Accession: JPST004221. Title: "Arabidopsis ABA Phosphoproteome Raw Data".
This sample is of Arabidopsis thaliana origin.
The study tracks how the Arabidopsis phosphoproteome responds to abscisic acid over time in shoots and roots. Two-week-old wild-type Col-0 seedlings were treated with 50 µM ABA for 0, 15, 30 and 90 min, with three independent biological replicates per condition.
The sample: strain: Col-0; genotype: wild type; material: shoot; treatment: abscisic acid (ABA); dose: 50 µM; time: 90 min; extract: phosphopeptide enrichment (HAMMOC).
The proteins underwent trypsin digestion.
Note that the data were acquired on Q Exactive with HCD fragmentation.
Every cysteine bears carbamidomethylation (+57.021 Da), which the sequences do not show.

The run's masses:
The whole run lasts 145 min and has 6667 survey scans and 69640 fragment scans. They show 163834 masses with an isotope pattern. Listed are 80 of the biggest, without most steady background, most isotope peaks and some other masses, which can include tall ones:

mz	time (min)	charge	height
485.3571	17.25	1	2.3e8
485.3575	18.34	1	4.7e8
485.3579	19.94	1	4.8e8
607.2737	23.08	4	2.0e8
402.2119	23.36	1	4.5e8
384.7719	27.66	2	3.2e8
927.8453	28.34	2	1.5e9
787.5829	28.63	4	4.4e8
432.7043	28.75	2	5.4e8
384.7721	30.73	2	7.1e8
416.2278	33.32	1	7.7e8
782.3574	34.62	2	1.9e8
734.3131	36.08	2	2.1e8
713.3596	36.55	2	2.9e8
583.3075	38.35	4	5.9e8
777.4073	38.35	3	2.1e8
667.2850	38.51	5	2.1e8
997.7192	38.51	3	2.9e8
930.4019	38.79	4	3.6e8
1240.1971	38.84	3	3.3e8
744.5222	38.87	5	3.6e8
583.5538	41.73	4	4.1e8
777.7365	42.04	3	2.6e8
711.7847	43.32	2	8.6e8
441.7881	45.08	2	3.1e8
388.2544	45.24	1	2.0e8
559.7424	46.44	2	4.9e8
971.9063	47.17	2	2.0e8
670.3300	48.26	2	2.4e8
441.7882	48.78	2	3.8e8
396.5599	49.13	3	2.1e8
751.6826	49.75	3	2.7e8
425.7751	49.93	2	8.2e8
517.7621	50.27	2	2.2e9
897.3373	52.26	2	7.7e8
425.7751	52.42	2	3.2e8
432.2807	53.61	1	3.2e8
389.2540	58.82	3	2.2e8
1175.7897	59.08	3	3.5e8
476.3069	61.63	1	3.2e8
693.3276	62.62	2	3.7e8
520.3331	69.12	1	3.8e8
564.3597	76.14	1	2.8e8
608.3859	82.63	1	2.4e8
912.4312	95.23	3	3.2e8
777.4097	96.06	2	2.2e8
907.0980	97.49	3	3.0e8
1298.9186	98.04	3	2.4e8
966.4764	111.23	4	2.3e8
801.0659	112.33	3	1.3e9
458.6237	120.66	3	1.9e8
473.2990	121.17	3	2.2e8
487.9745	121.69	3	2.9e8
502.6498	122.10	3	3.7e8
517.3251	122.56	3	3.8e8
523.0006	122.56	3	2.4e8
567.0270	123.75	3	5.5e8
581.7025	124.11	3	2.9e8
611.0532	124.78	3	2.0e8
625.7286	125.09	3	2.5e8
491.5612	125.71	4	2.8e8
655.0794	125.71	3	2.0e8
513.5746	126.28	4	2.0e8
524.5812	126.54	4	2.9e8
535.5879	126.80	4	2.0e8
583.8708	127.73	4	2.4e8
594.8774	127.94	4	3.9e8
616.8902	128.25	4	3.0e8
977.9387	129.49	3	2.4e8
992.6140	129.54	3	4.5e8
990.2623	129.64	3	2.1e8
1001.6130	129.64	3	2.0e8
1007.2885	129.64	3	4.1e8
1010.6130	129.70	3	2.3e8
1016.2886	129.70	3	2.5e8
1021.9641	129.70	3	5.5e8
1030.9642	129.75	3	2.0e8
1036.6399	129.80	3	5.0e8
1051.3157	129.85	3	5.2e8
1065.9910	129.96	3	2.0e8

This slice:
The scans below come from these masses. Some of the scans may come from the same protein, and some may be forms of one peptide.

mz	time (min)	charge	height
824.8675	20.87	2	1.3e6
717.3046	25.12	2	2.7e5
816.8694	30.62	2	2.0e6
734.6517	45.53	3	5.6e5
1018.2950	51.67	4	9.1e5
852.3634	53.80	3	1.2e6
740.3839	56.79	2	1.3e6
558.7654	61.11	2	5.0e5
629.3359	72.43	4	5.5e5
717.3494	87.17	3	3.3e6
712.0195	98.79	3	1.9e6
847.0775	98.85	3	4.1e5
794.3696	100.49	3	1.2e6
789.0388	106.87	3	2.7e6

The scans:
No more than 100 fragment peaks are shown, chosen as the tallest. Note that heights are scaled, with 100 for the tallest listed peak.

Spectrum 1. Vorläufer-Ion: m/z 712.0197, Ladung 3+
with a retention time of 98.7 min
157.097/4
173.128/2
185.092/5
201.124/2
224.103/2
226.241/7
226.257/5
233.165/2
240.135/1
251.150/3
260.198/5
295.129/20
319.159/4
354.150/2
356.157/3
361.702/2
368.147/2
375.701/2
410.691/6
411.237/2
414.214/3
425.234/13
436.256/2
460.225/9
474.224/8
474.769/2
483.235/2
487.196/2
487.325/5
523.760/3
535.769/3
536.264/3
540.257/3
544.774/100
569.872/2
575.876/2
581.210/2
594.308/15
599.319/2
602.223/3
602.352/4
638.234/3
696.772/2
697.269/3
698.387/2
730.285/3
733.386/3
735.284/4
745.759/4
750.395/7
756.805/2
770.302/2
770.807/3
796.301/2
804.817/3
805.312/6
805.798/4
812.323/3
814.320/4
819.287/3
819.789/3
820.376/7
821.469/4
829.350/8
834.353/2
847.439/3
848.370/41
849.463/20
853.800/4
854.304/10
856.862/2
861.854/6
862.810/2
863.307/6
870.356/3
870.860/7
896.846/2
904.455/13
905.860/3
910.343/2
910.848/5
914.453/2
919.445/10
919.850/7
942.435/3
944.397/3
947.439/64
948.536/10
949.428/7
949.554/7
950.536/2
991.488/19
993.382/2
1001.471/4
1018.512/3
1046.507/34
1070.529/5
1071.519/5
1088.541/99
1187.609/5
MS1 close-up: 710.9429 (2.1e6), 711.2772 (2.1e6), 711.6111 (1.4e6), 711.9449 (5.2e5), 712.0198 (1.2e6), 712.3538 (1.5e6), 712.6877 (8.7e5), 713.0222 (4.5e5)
Rank 1: IHYS(+79.97)GPLVVPSGNMDQVLK - almost certain
Protein: hypothetical protein (AXX17_At1g47360, A0A384L6A6)
Identified fragments:
mz,ion
544.774,y10^2+
1088.541,y10
947.439,b8
848.370,b7
1046.507,b9
849.463,b8-H3PO4
991.488,y9
594.308,y11^2+
904.455,y8
425.234,b8-H3PO4^2+
948.536,b9-H3PO4
919.445,a8
474.224,b8^2+
820.376,a7
750.395,b7-H3PO4
487.325,y4
1071.519,y10-NH3
185.092,internal-PS
1070.529,y10-H2O
260.198,y2
1187.609,y11
319.159,b6-H3PO4^2+
735.284,b6
157.097,internal-PS-CO
602.352,y5
602.223,internal-PSGNMD
536.264,y10-NH3^2+
535.769,y10-H2O^2+
638.234,b5
251.150,b2
847.439,y7
1018.512,a9
733.386,y6
414.214,b3
540.257,b5-H3PO4
356.157,internal-PSGN
523.760,b9^2+
483.235,b4-H3PO4
474.769,b9-H3PO4^2+
368.147,b6^2+
375.701,b7-H3PO4^2+
487.196,internal-PSGNM
581.210,b4

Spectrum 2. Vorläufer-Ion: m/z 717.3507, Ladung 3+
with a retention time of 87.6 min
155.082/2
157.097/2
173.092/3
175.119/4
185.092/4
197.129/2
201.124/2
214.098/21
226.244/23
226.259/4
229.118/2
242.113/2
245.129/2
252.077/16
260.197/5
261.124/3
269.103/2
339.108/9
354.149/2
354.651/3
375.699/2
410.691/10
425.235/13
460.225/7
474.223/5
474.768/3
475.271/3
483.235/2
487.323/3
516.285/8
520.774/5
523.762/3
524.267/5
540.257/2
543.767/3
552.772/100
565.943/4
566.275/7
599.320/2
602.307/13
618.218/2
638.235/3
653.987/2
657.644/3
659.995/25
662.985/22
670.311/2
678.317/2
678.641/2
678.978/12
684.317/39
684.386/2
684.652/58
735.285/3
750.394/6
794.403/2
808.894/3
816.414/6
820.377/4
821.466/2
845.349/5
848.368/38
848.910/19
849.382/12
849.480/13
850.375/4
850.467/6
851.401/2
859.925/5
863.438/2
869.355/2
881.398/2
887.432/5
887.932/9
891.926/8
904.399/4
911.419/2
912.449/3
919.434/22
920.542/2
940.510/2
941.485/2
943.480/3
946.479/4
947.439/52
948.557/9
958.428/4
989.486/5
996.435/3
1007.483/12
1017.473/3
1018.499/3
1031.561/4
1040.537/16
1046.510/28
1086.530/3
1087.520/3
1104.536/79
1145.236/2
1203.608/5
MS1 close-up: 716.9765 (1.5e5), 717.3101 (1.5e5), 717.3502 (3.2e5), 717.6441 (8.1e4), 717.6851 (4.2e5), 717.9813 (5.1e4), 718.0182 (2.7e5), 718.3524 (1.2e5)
Compared with scan 1, this peptide measures about 15.99 Da heavier. Shared peaks include scan 1's b6, b7, b8, b8^2+, b9, b9^2+, y2 and y4. Moved by the same mass, divided by the ion's charge: that scan's y7 to 863.438, y9 to 1007.483, y10 to 1104.536, y10^2+ to 552.772, y11 to 1203.608.
Rank 1: IHYS(+79.97)GPLVVPSGNM(+15.99)DQVLK - almost certain
Protein: hypothetical protein (AXX17_At1g47360, A0A384L6A6)
Identified fragments:
mz,ion
552.772,y10^2+
1104.536,y10
947.439,b8
848.368,b7
1046.510,b9
1040.537,y10-CH4SO
602.307,y11^2+
425.235,b8-H3PO4^2+
1007.483,y9
750.394,b7-H3PO4
1203.608,y11
859.925,y16-H2O^2+
520.774,y10-CH4SO^2+
474.223,b8^2+
260.197,y2
989.486,y9-H2O
185.092,internal-PS
820.377,a7
1086.530,y10-H2O
943.480,y9-CH4SO
523.762,b9^2+
1087.520,y10-NH3
543.767,y10-H2O^2+
487.323,y4
638.235,b5
475.271,b9-H3PO4^2+ isotope
735.285,b6
474.768,b9-H3PO4^2+
157.097,internal-PS-CO
540.257,b5-H3PO4
242.113,internal-PSG
618.218,internal-PSGNM(+15.99)D
863.438,y7
197.129,internal-VP
375.699,b7-H3PO4^2+
483.235,b4-H3PO4
155.082,internal-GP

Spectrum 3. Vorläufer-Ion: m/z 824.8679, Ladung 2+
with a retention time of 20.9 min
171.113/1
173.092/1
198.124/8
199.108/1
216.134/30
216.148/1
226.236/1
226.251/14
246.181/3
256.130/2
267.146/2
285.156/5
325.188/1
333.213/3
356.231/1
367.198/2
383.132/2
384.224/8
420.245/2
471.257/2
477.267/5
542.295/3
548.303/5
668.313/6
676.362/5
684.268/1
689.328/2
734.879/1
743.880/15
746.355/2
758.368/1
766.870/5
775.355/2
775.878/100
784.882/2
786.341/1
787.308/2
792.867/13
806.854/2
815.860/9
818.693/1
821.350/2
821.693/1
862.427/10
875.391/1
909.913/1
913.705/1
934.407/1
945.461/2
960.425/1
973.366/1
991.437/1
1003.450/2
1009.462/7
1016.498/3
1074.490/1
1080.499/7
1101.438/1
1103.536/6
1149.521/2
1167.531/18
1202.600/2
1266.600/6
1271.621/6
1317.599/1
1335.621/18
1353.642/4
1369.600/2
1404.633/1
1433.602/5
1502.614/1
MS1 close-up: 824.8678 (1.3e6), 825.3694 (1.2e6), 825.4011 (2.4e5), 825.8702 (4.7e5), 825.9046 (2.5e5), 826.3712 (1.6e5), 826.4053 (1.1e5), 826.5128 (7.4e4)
Rank 1: SKS(+79.97)VSAM(+15.99)GEQAGSSVK - almost certain
Protein: Uncharacterized protein (Q8L9U2)
Identified fragments:
mz,ion
775.878,parent-H3PO4^2+
216.134,b2
1335.621,y14-H3PO4
1167.531,y12
792.867,parent-CH4SO^2+
862.427,y9
815.860,parent-H2O^2+
384.224,b4-H3PO4
198.124,b2-H2O
1009.462,y10
1080.499,y11
1266.600,y13
1103.536,y12-CH4SO
668.313,y14-H3PO4^2+
477.267,y5
1433.602,y14
548.303,y6
676.362,y7
285.156,b3-H3PO4
542.295,b6-H3PO4
1016.498,y11-CH4SO
246.181,y2
333.213,y3
689.328,b7-H3PO4
471.257,b5-H3PO4
1202.600,y13-CH4SO
945.461,y10-CH4SO
383.132,b3
420.245,y4
746.355,b8-H3PO4
1369.600,y14-CH4SO
1003.450,b10-H3PO4
1149.521,y12-H2O
787.308,b7
1404.633,b15-H3PO4
1074.490,b11-H3PO4
1502.614,b15
875.391,b9-H3PO4
973.366,b9
199.108,b2-NH3
1101.438,b10

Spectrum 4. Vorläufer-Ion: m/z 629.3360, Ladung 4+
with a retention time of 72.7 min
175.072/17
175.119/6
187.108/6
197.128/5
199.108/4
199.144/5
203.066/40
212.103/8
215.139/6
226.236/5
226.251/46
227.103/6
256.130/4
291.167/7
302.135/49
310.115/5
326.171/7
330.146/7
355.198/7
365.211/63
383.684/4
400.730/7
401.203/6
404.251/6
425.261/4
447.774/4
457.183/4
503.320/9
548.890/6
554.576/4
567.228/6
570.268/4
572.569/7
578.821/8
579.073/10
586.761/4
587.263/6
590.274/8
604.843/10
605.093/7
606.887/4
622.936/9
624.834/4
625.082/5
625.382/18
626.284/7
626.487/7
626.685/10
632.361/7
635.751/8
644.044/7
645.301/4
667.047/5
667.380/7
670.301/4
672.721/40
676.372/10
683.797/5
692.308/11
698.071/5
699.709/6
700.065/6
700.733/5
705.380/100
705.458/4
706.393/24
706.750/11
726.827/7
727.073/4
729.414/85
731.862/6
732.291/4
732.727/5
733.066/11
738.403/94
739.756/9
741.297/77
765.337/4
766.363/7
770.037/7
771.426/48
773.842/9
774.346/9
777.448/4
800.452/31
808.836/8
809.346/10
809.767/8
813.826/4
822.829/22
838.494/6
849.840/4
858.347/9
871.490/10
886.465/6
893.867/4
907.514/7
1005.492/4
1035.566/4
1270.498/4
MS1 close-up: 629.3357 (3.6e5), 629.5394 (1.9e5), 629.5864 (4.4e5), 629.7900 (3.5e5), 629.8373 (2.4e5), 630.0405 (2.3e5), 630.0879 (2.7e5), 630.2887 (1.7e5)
Rank 1: SDVVSVRPVLSNKQS(+79.97)NVSLHLR - highly likely; or SDVVSVRPVLS(+79.97)NKQSNVSLHLR - less likely
Protein: hypothetical protein (AXX17_At1g47360, A0A384L6A6)
Identified fragments (first sequence):
mz,ion
705.380,y18^3+
738.403,y19^3+
302.135,b3
771.426,y20^3+
203.066,b2
625.382,y5
175.072,a2
676.372,y17^3+
579.073,y20^4+ isotope
604.843,parent-H3PO4^4+
809.767,y21^3+
578.821,y20^4+
605.093,parent-H3PO4^4+ isotope
907.514,y8-H3PO4
731.862,y12^2+
838.494,y7
401.203,b4
175.119,y1
886.465,y15^2+
625.082,parent-NH3^4+
425.261,y3
624.834,parent-H2O^4+
1005.492,y8

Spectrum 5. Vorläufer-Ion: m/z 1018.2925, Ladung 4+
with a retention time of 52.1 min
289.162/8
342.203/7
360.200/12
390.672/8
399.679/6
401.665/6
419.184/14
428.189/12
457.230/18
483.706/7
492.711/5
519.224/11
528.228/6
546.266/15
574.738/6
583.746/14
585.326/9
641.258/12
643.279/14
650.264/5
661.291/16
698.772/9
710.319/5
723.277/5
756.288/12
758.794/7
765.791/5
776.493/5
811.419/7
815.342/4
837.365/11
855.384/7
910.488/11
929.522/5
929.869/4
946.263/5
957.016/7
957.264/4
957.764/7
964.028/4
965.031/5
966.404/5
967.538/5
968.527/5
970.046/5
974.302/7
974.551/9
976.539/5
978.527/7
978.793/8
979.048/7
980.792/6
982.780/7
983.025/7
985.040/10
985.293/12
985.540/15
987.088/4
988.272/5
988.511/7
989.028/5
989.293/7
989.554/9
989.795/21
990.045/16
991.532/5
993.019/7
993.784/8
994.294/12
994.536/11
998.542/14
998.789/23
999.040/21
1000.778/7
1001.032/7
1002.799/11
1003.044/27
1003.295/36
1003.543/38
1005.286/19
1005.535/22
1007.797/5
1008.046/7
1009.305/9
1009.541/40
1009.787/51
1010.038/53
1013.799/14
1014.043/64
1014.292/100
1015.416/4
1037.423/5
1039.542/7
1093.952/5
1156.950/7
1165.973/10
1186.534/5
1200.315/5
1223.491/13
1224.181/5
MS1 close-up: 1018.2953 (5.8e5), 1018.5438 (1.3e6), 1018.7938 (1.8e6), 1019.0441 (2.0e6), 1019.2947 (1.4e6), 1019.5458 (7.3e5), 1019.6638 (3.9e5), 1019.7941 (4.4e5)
Rank 1: no peptide assigned

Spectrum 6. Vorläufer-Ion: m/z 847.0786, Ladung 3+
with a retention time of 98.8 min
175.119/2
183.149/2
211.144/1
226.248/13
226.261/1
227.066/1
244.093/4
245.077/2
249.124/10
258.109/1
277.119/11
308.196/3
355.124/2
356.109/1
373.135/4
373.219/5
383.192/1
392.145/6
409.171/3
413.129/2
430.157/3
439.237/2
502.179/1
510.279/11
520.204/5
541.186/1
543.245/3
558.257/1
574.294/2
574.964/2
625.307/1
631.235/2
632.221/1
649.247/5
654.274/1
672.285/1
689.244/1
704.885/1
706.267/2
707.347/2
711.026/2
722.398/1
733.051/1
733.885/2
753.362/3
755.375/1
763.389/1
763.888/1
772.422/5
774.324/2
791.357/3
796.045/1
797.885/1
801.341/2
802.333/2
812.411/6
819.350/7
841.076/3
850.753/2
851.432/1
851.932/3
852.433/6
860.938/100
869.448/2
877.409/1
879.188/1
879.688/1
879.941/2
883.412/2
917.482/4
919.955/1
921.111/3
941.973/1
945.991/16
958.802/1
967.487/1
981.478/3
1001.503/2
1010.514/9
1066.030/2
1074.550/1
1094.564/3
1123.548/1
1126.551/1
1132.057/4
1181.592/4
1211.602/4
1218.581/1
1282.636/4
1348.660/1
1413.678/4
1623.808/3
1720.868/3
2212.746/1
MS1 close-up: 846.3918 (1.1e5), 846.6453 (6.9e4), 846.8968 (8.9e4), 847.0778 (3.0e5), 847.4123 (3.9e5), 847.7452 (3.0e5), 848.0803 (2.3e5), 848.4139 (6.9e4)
Rank 1: FEDQEGLPPIMTSLEVQDHPTR - almost certain
Protein: ATP synthase subunit beta-1, mitochondrial (At5g08670, P83483) (or a close relative)
Identified fragments:
mz,ion
860.938,y15^2+
945.991,y17^2+
277.119,b2
510.279,y4
249.124,a2
1010.514,y18^2+
819.350,b7
392.145,b3
852.433,y7
812.411,y14^2+
649.247,b5
373.219,y3
520.204,b4
1413.678,y12
1132.057,y20^2+
244.093,internal-DQ
373.135,internal-EDQ
1282.636,y11
1181.592,y10
917.482,y16^2+
981.478,y8
851.932,y15-H2O^2+
1623.808,y14
1720.868,y15
753.362,y6
1094.564,y9
430.157,internal-DQEG
308.196,internal-LPP
791.357,a7
841.076,parent-H2O^3+
802.333,b7-NH3
706.267,b6
175.119,y1
1001.503,y18-H2O^2+
1066.030,y19-NH3^2+
707.347,y12^2+
439.237,internal-PPIM
801.341,b7-H2O
355.124,internal-EDQ-H2O
631.235,b5-H2O
245.077,internal-ED
183.149,internal-LP-CO
625.307,y5
755.375,y13-NH3^2+
763.888,y13^2+
227.066,internal-ED-H2O
1126.551,b10
211.144,internal-LP
258.109,internal-QE
1074.550,y19^2+
632.221,b5-NH3
502.179,internal-EDQE
689.244,b6-NH3
1123.548,y20-NH3^2+

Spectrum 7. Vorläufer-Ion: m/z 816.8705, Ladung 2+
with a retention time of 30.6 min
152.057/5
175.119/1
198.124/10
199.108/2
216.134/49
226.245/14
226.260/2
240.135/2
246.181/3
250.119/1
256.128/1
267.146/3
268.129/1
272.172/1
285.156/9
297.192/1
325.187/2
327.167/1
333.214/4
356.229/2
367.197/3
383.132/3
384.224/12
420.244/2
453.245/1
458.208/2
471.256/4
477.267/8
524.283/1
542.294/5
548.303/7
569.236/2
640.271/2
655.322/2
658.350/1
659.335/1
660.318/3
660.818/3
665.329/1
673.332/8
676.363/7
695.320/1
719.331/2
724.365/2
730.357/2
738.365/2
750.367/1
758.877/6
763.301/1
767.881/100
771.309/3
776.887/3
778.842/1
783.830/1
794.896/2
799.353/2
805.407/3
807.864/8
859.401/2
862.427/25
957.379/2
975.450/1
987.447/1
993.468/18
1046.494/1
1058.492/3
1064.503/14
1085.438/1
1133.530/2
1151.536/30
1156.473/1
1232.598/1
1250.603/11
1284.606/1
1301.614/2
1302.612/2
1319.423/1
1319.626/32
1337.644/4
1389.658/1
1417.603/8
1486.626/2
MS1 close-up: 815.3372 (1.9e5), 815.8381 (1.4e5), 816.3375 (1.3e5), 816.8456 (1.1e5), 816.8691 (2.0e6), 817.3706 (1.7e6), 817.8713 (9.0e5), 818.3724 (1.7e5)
Relative to scan 3, this peptide measures about 15.99 Da lighter. Recurring here: that scan's b3, y2, y3, y4, y5, y6, y7 and y9. Moved by the same mass: that scan's b7 to 771.309, b9 to 957.379, b10 to 1085.438, b15 to 1486.626, y10 to 993.468.
Rank 1: SKS(+79.97)VSAMGEQAGSSVK - almost certain
Protein: Uncharacterized protein (Q8L9U2)
Identified fragments:
mz,ion
767.881,parent-H3PO4^2+
216.134,b2
1319.626,y14-H3PO4
1151.536,y12
862.427,y9
993.468,y10
1064.503,y11
384.224,b4-H3PO4
1250.603,y13
198.124,b2-H2O
285.156,b3-H3PO4
807.864,parent-H2O^2+
477.267,y5
1417.603,y14
673.332,b7-H3PO4
676.363,y7
548.303,y6
542.294,b6-H3PO4
471.256,b5-H3PO4
333.214,y3
383.132,b3
660.818,y14-H3PO4^2+ isotope
805.407,y8
660.318,y14-H3PO4^2+
771.309,b7
246.181,y2
1058.492,b11-H3PO4
640.271,b6
569.236,b5
420.244,y4
859.401,b9-H3PO4
199.108,b2-NH3
1133.530,y12-H2O
957.379,b9
1486.626,b15
730.357,b8-H3PO4
724.365,y15-H3PO4^2+
1085.438,b10
659.335,y7-NH3
658.350,y7-H2O
1046.494,y11-H2O
975.450,y10-H2O
1156.473,b11
1232.598,y13-H2O

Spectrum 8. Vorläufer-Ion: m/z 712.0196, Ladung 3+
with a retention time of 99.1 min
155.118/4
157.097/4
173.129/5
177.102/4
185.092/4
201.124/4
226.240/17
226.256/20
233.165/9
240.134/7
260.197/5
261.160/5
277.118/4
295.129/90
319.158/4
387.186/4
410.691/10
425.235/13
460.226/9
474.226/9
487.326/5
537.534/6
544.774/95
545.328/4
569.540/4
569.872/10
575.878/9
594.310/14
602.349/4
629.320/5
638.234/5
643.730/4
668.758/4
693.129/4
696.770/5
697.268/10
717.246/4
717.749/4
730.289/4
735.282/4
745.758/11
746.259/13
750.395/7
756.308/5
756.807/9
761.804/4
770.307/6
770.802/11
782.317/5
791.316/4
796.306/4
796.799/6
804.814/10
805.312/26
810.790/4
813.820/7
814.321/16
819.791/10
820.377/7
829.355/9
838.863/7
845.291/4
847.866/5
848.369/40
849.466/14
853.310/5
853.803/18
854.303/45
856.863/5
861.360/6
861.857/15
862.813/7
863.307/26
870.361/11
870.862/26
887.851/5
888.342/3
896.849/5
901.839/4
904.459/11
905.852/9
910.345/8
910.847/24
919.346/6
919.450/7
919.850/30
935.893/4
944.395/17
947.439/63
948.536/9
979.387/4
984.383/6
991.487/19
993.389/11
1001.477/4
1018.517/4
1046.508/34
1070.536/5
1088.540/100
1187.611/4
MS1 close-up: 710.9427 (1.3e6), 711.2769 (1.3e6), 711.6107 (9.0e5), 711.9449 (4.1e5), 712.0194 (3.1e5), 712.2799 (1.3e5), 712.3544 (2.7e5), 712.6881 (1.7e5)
Same precursor as scan 1 and at about the same time. Shared peaks include scan 1's y4, y5, y8, y9, y10, y10^2+, y11 and y11^2+.
Rank 1: IHYS(+79.97)GPLVVPSGNMDQVLK - almost certain
Protein: hypothetical protein (AXX17_At1g47360, A0A384L6A6)
Identified fragments:
mz,ion
1088.540,y10
544.774,y10^2+
947.439,b8
848.369,b7
1046.508,b9
991.487,y9
594.310,y11^2+
849.466,b8-H3PO4
425.235,b8-H3PO4^2+
904.459,y8
474.226,b8^2+
948.536,b9-H3PO4
919.450,a8
750.395,b7-H3PO4
820.377,a7
1070.536,y10-H2O
638.234,b5
487.326,y4
260.197,y2
602.349,y5
319.158,b6-H3PO4^2+
735.282,b6
1187.611,y11
1018.517,a9

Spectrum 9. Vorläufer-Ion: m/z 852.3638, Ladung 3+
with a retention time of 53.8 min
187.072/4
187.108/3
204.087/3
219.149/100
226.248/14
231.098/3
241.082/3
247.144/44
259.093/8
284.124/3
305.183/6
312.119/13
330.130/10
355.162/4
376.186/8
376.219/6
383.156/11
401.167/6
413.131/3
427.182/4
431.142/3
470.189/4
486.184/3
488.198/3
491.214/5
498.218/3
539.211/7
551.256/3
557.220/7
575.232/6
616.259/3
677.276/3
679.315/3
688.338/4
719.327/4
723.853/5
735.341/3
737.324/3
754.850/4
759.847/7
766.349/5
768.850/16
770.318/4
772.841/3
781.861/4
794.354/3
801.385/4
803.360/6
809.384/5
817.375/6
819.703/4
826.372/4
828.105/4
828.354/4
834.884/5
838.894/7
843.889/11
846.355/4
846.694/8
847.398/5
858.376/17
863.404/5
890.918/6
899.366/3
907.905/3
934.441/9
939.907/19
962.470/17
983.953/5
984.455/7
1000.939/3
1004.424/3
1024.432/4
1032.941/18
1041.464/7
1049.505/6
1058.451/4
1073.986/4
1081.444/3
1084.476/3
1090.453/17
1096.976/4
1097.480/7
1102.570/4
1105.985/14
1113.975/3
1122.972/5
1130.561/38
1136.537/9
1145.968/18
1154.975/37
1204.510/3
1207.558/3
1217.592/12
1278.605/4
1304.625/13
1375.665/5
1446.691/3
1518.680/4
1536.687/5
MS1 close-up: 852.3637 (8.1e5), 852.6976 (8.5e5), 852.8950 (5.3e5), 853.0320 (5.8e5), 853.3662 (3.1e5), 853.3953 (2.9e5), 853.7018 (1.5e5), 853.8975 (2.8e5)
Rank 1: FVEDGEYGNALEM(+15.99)GKNS(+79.97)NQAGTK - almost certain
Protein: Sugar transport protein 1 (STP1, P23586)
Identified fragments:
mz,ion
219.149,a2
247.144,b2
1154.975,y21^2+
939.907,y17^2+
1032.941,y19^2+
1145.968,b21-NH3^2+
858.376,y16^2+
1105.985,y21-H3PO4^2+
846.694,parent-NH3^3+
376.186,b3
984.455,y19-H3PO4^2+ isotope
401.167,internal-VEDG
890.918,y17-H3PO4^2+
376.219,y4
305.183,y3
1122.972,y21-CH4SO^2+
809.384,y16-H3PO4^2+
491.214,b4
1375.665,y13-H3PO4
983.953,y19-H3PO4^2+
723.853,y14-H3PO4^2+
770.318,y21^3+
846.355,parent-H2O^3+
819.703,parent-H3PO4^3+
187.072,internal-GE
801.385,y8-H3PO4
688.338,y13-H3PO4^2+
826.372,y16-CH4SO^2+
1024.432,y19-NH3^2+
1204.510,y22^2+
1004.424,y18^2+
1084.476,y10
1446.691,y14-H3PO4
677.276,b6
907.905,y17-CH4SO^2+
772.841,y14^2+
431.142,internal-EDGE
737.324,y13^2+
899.366,y8
1081.444,b19-H2O^2+
616.259,y11^2+
1000.939,y19-CH4SO^2+

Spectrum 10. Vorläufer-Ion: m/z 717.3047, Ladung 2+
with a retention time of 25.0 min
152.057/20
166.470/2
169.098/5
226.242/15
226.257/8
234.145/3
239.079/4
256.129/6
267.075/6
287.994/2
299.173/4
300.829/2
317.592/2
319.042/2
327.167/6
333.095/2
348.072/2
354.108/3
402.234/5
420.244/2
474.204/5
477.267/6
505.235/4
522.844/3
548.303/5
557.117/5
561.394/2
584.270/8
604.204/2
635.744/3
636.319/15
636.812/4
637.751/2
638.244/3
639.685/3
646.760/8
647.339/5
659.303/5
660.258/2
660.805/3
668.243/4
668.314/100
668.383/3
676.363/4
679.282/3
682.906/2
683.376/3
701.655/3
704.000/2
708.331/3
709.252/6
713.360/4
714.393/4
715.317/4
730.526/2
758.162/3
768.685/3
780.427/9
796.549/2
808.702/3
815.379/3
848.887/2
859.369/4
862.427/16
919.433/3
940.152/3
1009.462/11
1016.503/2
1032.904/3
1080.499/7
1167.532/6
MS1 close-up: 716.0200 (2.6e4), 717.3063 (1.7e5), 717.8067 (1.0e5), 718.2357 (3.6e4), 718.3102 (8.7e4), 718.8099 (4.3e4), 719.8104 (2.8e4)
Against scan 3, the neutral mass is about 215.13 Da lighter. Recurring here: scan 3's y4, y5, y6, y7, y9, y10, y11 and y12.
Rank 1: S(+79.97)VSAM(+15.99)GEQAGSSVK - almost certain
Protein: Uncharacterized protein (Q8L9U2)
Identified fragments:
mz,ion
668.314,parent-H3PO4^2+
862.427,y9
1009.462,y10
584.270,y12^2+
1080.499,y11
1167.532,y12
256.129,b3-H3PO4
267.075,b2
477.267,y5
327.167,b4-H3PO4
402.234,y4-H2O
169.098,b2-H3PO4
474.204,b5-H3PO4
548.303,y6
505.235,y10^2+
676.363,y7
859.369,b9-H3PO4
239.079,a2
354.108,b3
420.244,y4
1016.503,y11-CH4SO

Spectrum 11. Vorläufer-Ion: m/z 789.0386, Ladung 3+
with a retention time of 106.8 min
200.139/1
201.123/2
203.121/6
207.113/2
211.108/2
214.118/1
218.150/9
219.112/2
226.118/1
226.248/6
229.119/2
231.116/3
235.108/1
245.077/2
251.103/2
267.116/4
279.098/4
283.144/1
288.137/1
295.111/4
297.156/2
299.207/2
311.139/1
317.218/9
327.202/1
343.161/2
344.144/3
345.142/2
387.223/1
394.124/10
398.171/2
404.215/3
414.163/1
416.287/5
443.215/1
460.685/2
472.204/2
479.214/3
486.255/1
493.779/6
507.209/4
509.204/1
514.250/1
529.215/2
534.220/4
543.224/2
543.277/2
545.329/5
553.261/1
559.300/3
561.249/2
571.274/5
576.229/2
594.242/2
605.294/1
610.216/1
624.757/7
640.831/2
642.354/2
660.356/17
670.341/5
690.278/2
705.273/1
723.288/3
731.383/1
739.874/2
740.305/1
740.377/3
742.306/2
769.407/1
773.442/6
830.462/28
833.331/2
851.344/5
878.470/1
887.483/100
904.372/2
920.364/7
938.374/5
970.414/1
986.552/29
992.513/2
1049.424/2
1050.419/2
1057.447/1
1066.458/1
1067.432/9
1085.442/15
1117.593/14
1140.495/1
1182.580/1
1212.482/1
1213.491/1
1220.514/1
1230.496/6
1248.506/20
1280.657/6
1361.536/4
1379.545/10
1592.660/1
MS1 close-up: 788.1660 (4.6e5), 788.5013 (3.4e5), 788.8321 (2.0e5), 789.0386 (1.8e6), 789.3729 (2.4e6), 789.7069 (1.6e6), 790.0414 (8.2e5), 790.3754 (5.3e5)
Rank 1: YDDLSEQSFYMVGGIDEVVAK - almost certain
Protein: ATP synthase subunit beta-1, mitochondrial (At5g08670, P83483) (or a close relative)
Identified fragments:
mz,ion
887.483,y9
986.552,y10
830.462,y8
1248.506,b10
660.356,y6
1085.442,b9
1117.593,y11
1379.545,b11
394.124,b3
218.150,y2
317.218,y3
1067.432,b9-H2O
920.364,b8-H2O
1230.496,b10-H2O
1280.657,y12
203.121,internal-MV-CO
493.779,y10^2+
773.442,y7
938.374,b8
851.344,b7
545.329,y5
416.287,y4
1361.536,b11-H2O
279.098,b2
507.209,b4
295.111,internal-YM
267.116,internal-YM-CO
723.288,b6
479.214,a4
344.144,internal-DDL
559.300,y11^2+
231.116,internal-MV
343.161,internal-GGID
201.123,y2-NH3
345.142,internal-SEQ
640.831,y12^2+
398.171,internal-SFY
251.103,a2
245.077,internal-DE
594.242,b5
229.119,internal-DL
207.113,internal-SF-CO
833.331,b7-H2O
576.229,b5-H2O
529.215,internal-SFYM
299.207,y3-H2O
443.215,internal-DEVV
1220.514,a10
288.137,internal-MVG
1057.447,a9
705.273,b6-H2O
200.139,y2-H2O
387.223,y7^2+
1592.660,b14
283.144,internal-FY-CO
214.118,internal-VGG
235.108,internal-SF
311.139,internal-FY
327.202,internal-VGGI

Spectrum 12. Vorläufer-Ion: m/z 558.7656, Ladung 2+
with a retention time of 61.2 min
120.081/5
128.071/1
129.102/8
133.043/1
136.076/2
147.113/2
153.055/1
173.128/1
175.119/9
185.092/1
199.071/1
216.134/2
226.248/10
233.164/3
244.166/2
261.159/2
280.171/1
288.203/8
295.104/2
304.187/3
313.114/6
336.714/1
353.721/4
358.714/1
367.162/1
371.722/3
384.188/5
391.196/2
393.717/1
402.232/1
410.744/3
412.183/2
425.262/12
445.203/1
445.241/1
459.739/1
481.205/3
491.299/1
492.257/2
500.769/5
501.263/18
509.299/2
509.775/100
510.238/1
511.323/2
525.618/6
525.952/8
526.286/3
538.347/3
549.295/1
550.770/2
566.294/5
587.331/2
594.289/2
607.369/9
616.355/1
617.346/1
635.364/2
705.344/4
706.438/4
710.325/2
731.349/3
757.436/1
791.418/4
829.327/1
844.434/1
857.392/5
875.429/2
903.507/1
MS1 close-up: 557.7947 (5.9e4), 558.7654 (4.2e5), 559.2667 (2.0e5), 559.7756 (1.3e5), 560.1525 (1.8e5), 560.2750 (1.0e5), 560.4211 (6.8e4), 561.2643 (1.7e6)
Rank 1: (-17.03)-QSNVS(+79.97)LHLR - almost certain
Protein: hypothetical protein (AXX17_At1g47360, A0A384L6A6)
Identified fragments:
mz,ion
509.775,parent-H3PO4^2+
425.262,y3
607.369,y5-H3PO4
175.119,y1
288.203,y2
313.114,b3
384.188,a4
705.344,y5
353.721,y6-H3PO4^2+
706.438,y6-H3PO4
731.349,b7-H3PO4
481.205,b5-H3PO4
410.744,y7-H3PO4^2+
304.187,y5-H3PO4^2+
538.347,y4
594.289,b6-H3PO4
295.104,b3-H2O
412.183,b4
844.434,b8-H3PO4
829.327,b7
199.071,b2

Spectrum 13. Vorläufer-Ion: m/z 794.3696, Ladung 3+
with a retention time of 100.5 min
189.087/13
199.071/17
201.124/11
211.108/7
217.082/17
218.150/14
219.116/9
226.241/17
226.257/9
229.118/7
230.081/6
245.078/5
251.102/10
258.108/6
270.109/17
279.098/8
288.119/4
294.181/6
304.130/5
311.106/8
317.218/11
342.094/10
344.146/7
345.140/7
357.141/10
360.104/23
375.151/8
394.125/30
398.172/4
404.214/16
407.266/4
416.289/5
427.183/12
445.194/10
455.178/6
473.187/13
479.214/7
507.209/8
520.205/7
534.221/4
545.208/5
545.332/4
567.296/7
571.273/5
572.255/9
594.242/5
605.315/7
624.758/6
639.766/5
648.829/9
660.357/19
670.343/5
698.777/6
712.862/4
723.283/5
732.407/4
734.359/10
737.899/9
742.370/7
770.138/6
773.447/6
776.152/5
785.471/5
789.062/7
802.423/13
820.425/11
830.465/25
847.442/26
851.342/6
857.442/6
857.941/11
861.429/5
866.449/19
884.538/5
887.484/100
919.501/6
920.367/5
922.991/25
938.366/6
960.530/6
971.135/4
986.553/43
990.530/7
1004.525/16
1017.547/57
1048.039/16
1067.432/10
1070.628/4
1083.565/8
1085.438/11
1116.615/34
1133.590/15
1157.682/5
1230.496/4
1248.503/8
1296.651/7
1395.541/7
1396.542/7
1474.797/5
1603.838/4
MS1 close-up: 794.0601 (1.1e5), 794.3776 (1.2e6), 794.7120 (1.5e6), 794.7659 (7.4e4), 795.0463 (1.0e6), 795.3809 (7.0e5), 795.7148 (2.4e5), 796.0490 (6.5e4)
Against scan 11, the neutral mass is about 15.99 Da heavier. Shared peaks include that scan's y3, y4, y5, y6, y7, y8, y9 and y10. Shifted by that mass, divided by the ion's charge: that scan's b11 to 1395.541, y11 to 1133.590, y11^2+ to 567.296, y12 to 1296.651, y12^2+ to 648.829.
Rank 1: YDDLSEQSFYM(+15.99)VGGIDEVVAK - almost certain
Protein: ATP synthase subunit beta-1, mitochondrial (At5g08670, P83483) (or a close relative)
Identified fragments:
mz,ion
887.484,y9
986.553,y10
394.125,b3
830.465,y8
660.357,y6
1133.590,y11
218.150,y2
317.218,y3
1085.438,b9
201.124,y2-NH3
251.102,a2
1067.432,b9-H2O
445.194,internal-DLSE
648.829,y12^2+
1248.503,b10
279.098,b2
507.209,b4
1396.542,b11 isotope
567.296,y11^2+
1296.651,y12
479.214,a4
344.146,internal-DDL
1395.541,b11
345.140,internal-SEQ
851.342,b7
773.447,y7
938.366,b8
920.367,b8-H2O
723.283,b6
416.289,y4
594.242,b5
545.208,internal-SFYM(+15.99)
304.130,internal-M(+15.99)VG
398.172,internal-SFY
545.332,y5
1230.496,b10-H2O
Probably co-isolated: EDDIVGILETEDIK (2+, m/z 794.90): b2 245.078, b3 360.104, b4 473.187, b5 572.255, y5 605.315, y6 734.359, y7 847.442, y8 960.530, y9 1017.547, y10 1116.615

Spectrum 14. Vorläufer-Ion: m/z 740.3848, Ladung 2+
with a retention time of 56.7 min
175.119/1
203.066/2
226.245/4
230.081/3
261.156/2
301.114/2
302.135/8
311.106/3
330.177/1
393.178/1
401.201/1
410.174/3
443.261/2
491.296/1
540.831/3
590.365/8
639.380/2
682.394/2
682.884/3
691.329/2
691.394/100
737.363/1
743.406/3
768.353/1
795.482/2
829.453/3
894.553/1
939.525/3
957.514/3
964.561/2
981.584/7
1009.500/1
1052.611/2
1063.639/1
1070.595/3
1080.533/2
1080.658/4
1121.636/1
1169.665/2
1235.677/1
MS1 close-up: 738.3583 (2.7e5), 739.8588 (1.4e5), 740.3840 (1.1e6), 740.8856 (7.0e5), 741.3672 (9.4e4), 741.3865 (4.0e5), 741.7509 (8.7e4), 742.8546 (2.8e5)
Against scan 4, this peptide measures about 1034.56 Da lighter. The peaks in common include scan 4's b2, b3 and b4.
Rank 1: SDVVSVRPVLS(+79.97)NK - almost certain
Protein: hypothetical protein (AXX17_At1g47360, A0A384L6A6)
Identified fragments:
mz,ion
691.394,parent-H3PO4^2+
302.135,b3
590.365,y11-H3PO4^2+
981.584,y9-H3PO4
1080.658,y10-H3PO4
743.406,b7
939.525,b9
540.831,y10-H3PO4^2+
203.066,b2
795.482,y7-H3PO4
443.261,y4-H3PO4
261.156,y2
639.380,y6-H3PO4
1052.611,b10
894.553,y8-H3PO4
1235.677,b12-H3PO4
1121.636,b11-H3PO4
491.296,y9-H3PO4^2+
330.177,y3-H3PO4
737.363,y6
401.201,b4

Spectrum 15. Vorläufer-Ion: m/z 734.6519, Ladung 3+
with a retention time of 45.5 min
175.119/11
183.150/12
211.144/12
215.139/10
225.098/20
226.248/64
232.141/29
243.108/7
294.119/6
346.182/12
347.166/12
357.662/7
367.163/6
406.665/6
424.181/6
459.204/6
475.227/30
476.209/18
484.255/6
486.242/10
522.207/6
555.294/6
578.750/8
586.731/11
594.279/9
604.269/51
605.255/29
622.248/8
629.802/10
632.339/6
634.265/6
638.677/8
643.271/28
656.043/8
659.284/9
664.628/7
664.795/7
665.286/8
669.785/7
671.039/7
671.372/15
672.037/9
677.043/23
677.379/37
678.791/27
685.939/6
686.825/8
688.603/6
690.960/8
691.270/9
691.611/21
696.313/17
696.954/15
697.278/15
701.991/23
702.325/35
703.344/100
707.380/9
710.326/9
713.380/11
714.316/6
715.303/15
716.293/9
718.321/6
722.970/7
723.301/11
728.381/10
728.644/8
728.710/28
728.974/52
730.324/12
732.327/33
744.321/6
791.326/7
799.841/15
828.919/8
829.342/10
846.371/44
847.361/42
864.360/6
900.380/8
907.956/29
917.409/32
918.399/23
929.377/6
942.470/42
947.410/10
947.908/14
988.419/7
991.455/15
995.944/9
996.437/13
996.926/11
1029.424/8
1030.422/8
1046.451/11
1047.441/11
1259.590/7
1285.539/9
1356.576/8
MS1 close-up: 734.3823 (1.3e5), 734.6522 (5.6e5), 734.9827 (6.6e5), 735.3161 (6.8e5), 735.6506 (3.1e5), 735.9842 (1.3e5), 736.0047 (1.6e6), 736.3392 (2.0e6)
Rank 1: LPGS(+79.97)FKETSEEANQEENGR - more likely than not; or LPGSFKET(+79.97)SEEANQEENGR - less likely; or LPGSFKETS(+79.97)EEANQEENGR - less likely
Protein: hypothetical protein (AXX17_At1g47360, A0A384L6A6)
Identified fragments (first sequence):
mz,ion
728.974,parent-NH3^3+
604.269,y5
846.371,y7
702.325,parent-H3PO4^3+ isotope
732.327,y6
917.409,y8
475.227,y4
232.141,y2
643.271,b11^2+
678.791,b12^2+
701.991,parent-H3PO4^3+
799.841,b14^2+
715.303,y6-NH3
696.954,y18^3+
947.908,y17-H3PO4^2+ isotope
996.437,y18-H3PO4^2+ isotope
183.150,a2
211.144,b2
346.182,y3
1046.451,y9
175.119,y1
829.342,y7-NH3
947.410,y17-H3PO4^2+
629.802,b12-H3PO4^2+
995.944,y18-H3PO4^2+
1285.539,b11
710.326,b6
594.279,b11-H3PO4^2+
728.644,parent-H2O^3+
578.750,b10^2+
1030.422,y9-NH3 isotope
686.825,b13-H3PO4^2+
1356.576,b12
1029.424,y9-NH3
900.380,y8-NH3
791.326,b14-NH3^2+
357.662,y6-H2O^2+
669.785,b12-H2O^2+
864.360,b15^2+
634.265,b11-H2O^2+
484.255,b5-H3PO4
714.316,y6-H2O
459.204,y8^2+

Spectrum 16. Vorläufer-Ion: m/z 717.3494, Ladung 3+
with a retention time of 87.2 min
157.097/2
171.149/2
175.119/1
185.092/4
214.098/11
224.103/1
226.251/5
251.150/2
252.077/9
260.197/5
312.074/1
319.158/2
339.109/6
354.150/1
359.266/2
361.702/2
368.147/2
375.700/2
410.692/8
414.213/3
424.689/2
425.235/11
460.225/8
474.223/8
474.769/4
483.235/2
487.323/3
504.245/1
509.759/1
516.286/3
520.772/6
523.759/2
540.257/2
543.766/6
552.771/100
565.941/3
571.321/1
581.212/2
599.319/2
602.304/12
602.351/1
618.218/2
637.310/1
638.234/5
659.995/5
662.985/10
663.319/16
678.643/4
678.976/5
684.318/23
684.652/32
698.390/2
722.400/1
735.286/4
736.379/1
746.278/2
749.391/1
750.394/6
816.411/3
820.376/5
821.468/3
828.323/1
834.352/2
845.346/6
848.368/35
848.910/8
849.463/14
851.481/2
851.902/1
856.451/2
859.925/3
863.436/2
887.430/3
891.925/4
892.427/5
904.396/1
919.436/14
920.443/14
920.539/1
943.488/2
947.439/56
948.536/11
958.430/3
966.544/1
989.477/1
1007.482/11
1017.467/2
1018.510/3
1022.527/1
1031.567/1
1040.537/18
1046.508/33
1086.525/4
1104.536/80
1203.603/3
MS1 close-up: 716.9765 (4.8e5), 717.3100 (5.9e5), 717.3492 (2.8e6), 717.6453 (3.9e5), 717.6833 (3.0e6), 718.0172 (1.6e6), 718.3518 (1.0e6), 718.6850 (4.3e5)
Same precursor as scan 2 and at about the same time. Recurring here: scan 2's y2, y4, y7, y9, y10, y10^2+, y11 and y11^2+.
Rank 1: IHYS(+79.97)GPLVVPSGNM(+15.99)DQVLK - almost certain
Protein: hypothetical protein (AXX17_At1g47360, A0A384L6A6)
Identified fragments:
mz,ion
552.771,y10^2+
1104.536,y10
947.439,b8
848.368,b7
1046.508,b9
1040.537,y10-CH4SO
849.463,b8-H3PO4
920.443,y8
602.304,y11^2+
425.235,b8-H3PO4^2+
948.536,b9-H3PO4
1007.482,y9
474.223,b8^2+
520.772,y10-CH4SO^2+
543.766,y10-H2O^2+
750.394,b7-H3PO4
820.376,a7
260.197,y2
638.234,b5
1086.525,y10-H2O
185.092,internal-PS
735.286,b6
474.769,b9-H3PO4^2+
1203.603,y11
1018.510,a9
487.323,y4
414.213,b3
251.150,b2
157.097,internal-PS-CO
618.218,internal-PSGNM(+15.99)D
943.488,y9-CH4SO
863.436,y7
319.158,b6-H3PO4^2+
856.451,y8-CH4SO
483.235,b4-H3PO4
581.212,b4
523.759,b9^2+
368.147,b6^2+
540.257,b5-H3PO4
424.689,b7^2+
375.700,b7-H3PO4^2+
359.266,y3
749.391,y6
602.351,y5
989.477,y9-H2O
504.245,y9^2+
637.310,b6-H3PO4

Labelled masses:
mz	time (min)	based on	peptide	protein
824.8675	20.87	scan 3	SKS(+79.97)VSAM(+15.99)GEQAGSSVK	Uncharacterized protein (Q8L9U2)
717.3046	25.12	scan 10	S(+79.97)VSAM(+15.99)GEQAGSSVK	Uncharacterized protein (Q8L9U2)
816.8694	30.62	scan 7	SKS(+79.97)VSAMGEQAGSSVK	Uncharacterized protein (Q8L9U2)
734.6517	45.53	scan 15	LPGS(+79.97)FKETSEEANQEENGR (site uncertain)	hypothetical protein (A0A384L6A6)
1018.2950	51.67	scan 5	not assigned	-
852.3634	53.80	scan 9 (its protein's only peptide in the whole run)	FVEDGEYGNALEM(+15.99)GKNS(+79.97)NQAGTK	STP1 (rests on one peptide)
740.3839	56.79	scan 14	SDVVSVRPVLS(+79.97)NK	hypothetical protein (A0A384L6A6)
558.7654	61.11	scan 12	(-17.03)-QSNVS(+79.97)LHLR	hypothetical protein (A0A384L6A6)
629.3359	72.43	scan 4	SDVVSVRPVLSNKQS(+79.97)NVSLHLR (site uncertain)	hypothetical protein (A0A384L6A6)
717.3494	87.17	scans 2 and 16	IHYS(+79.97)GPLVVPSGNM(+15.99)DQVLK	hypothetical protein (A0A384L6A6)
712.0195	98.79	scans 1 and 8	IHYS(+79.97)GPLVVPSGNMDQVLK	hypothetical protein (A0A384L6A6)
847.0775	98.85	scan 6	FEDQEGLPPIMTSLEVQDHPTR	At5g08670 (or a close relative)
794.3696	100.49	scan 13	YDDLSEQSFYM(+15.99)VGGIDEVVAK	At5g08670 (or a close relative)
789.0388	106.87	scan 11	YDDLSEQSFYMVGGIDEVVAK	At5g08670 (or a close relative)

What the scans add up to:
- Scans 1, 2, 4, 8, 12, 14, 15 and 16: 5 peptides of hypothetical protein (AXX17_At1g47360, A0A384L6A6). These scans cover residues 51-72, 596-614 and 632-650 of its 694 residues.
- Scans 3, 7 and 10: 2 peptides of Uncharacterized protein (Q8L9U2). These scans cover residues 60-75 of its 147 residues.
- Scans 6, 11 and 13: 2 peptides of ATP synthase subunit beta-1, mitochondrial (At5g08670, P83483). These scans cover residues 98-119 and 526-546 of its 556 residues. Each could also come from a close relative.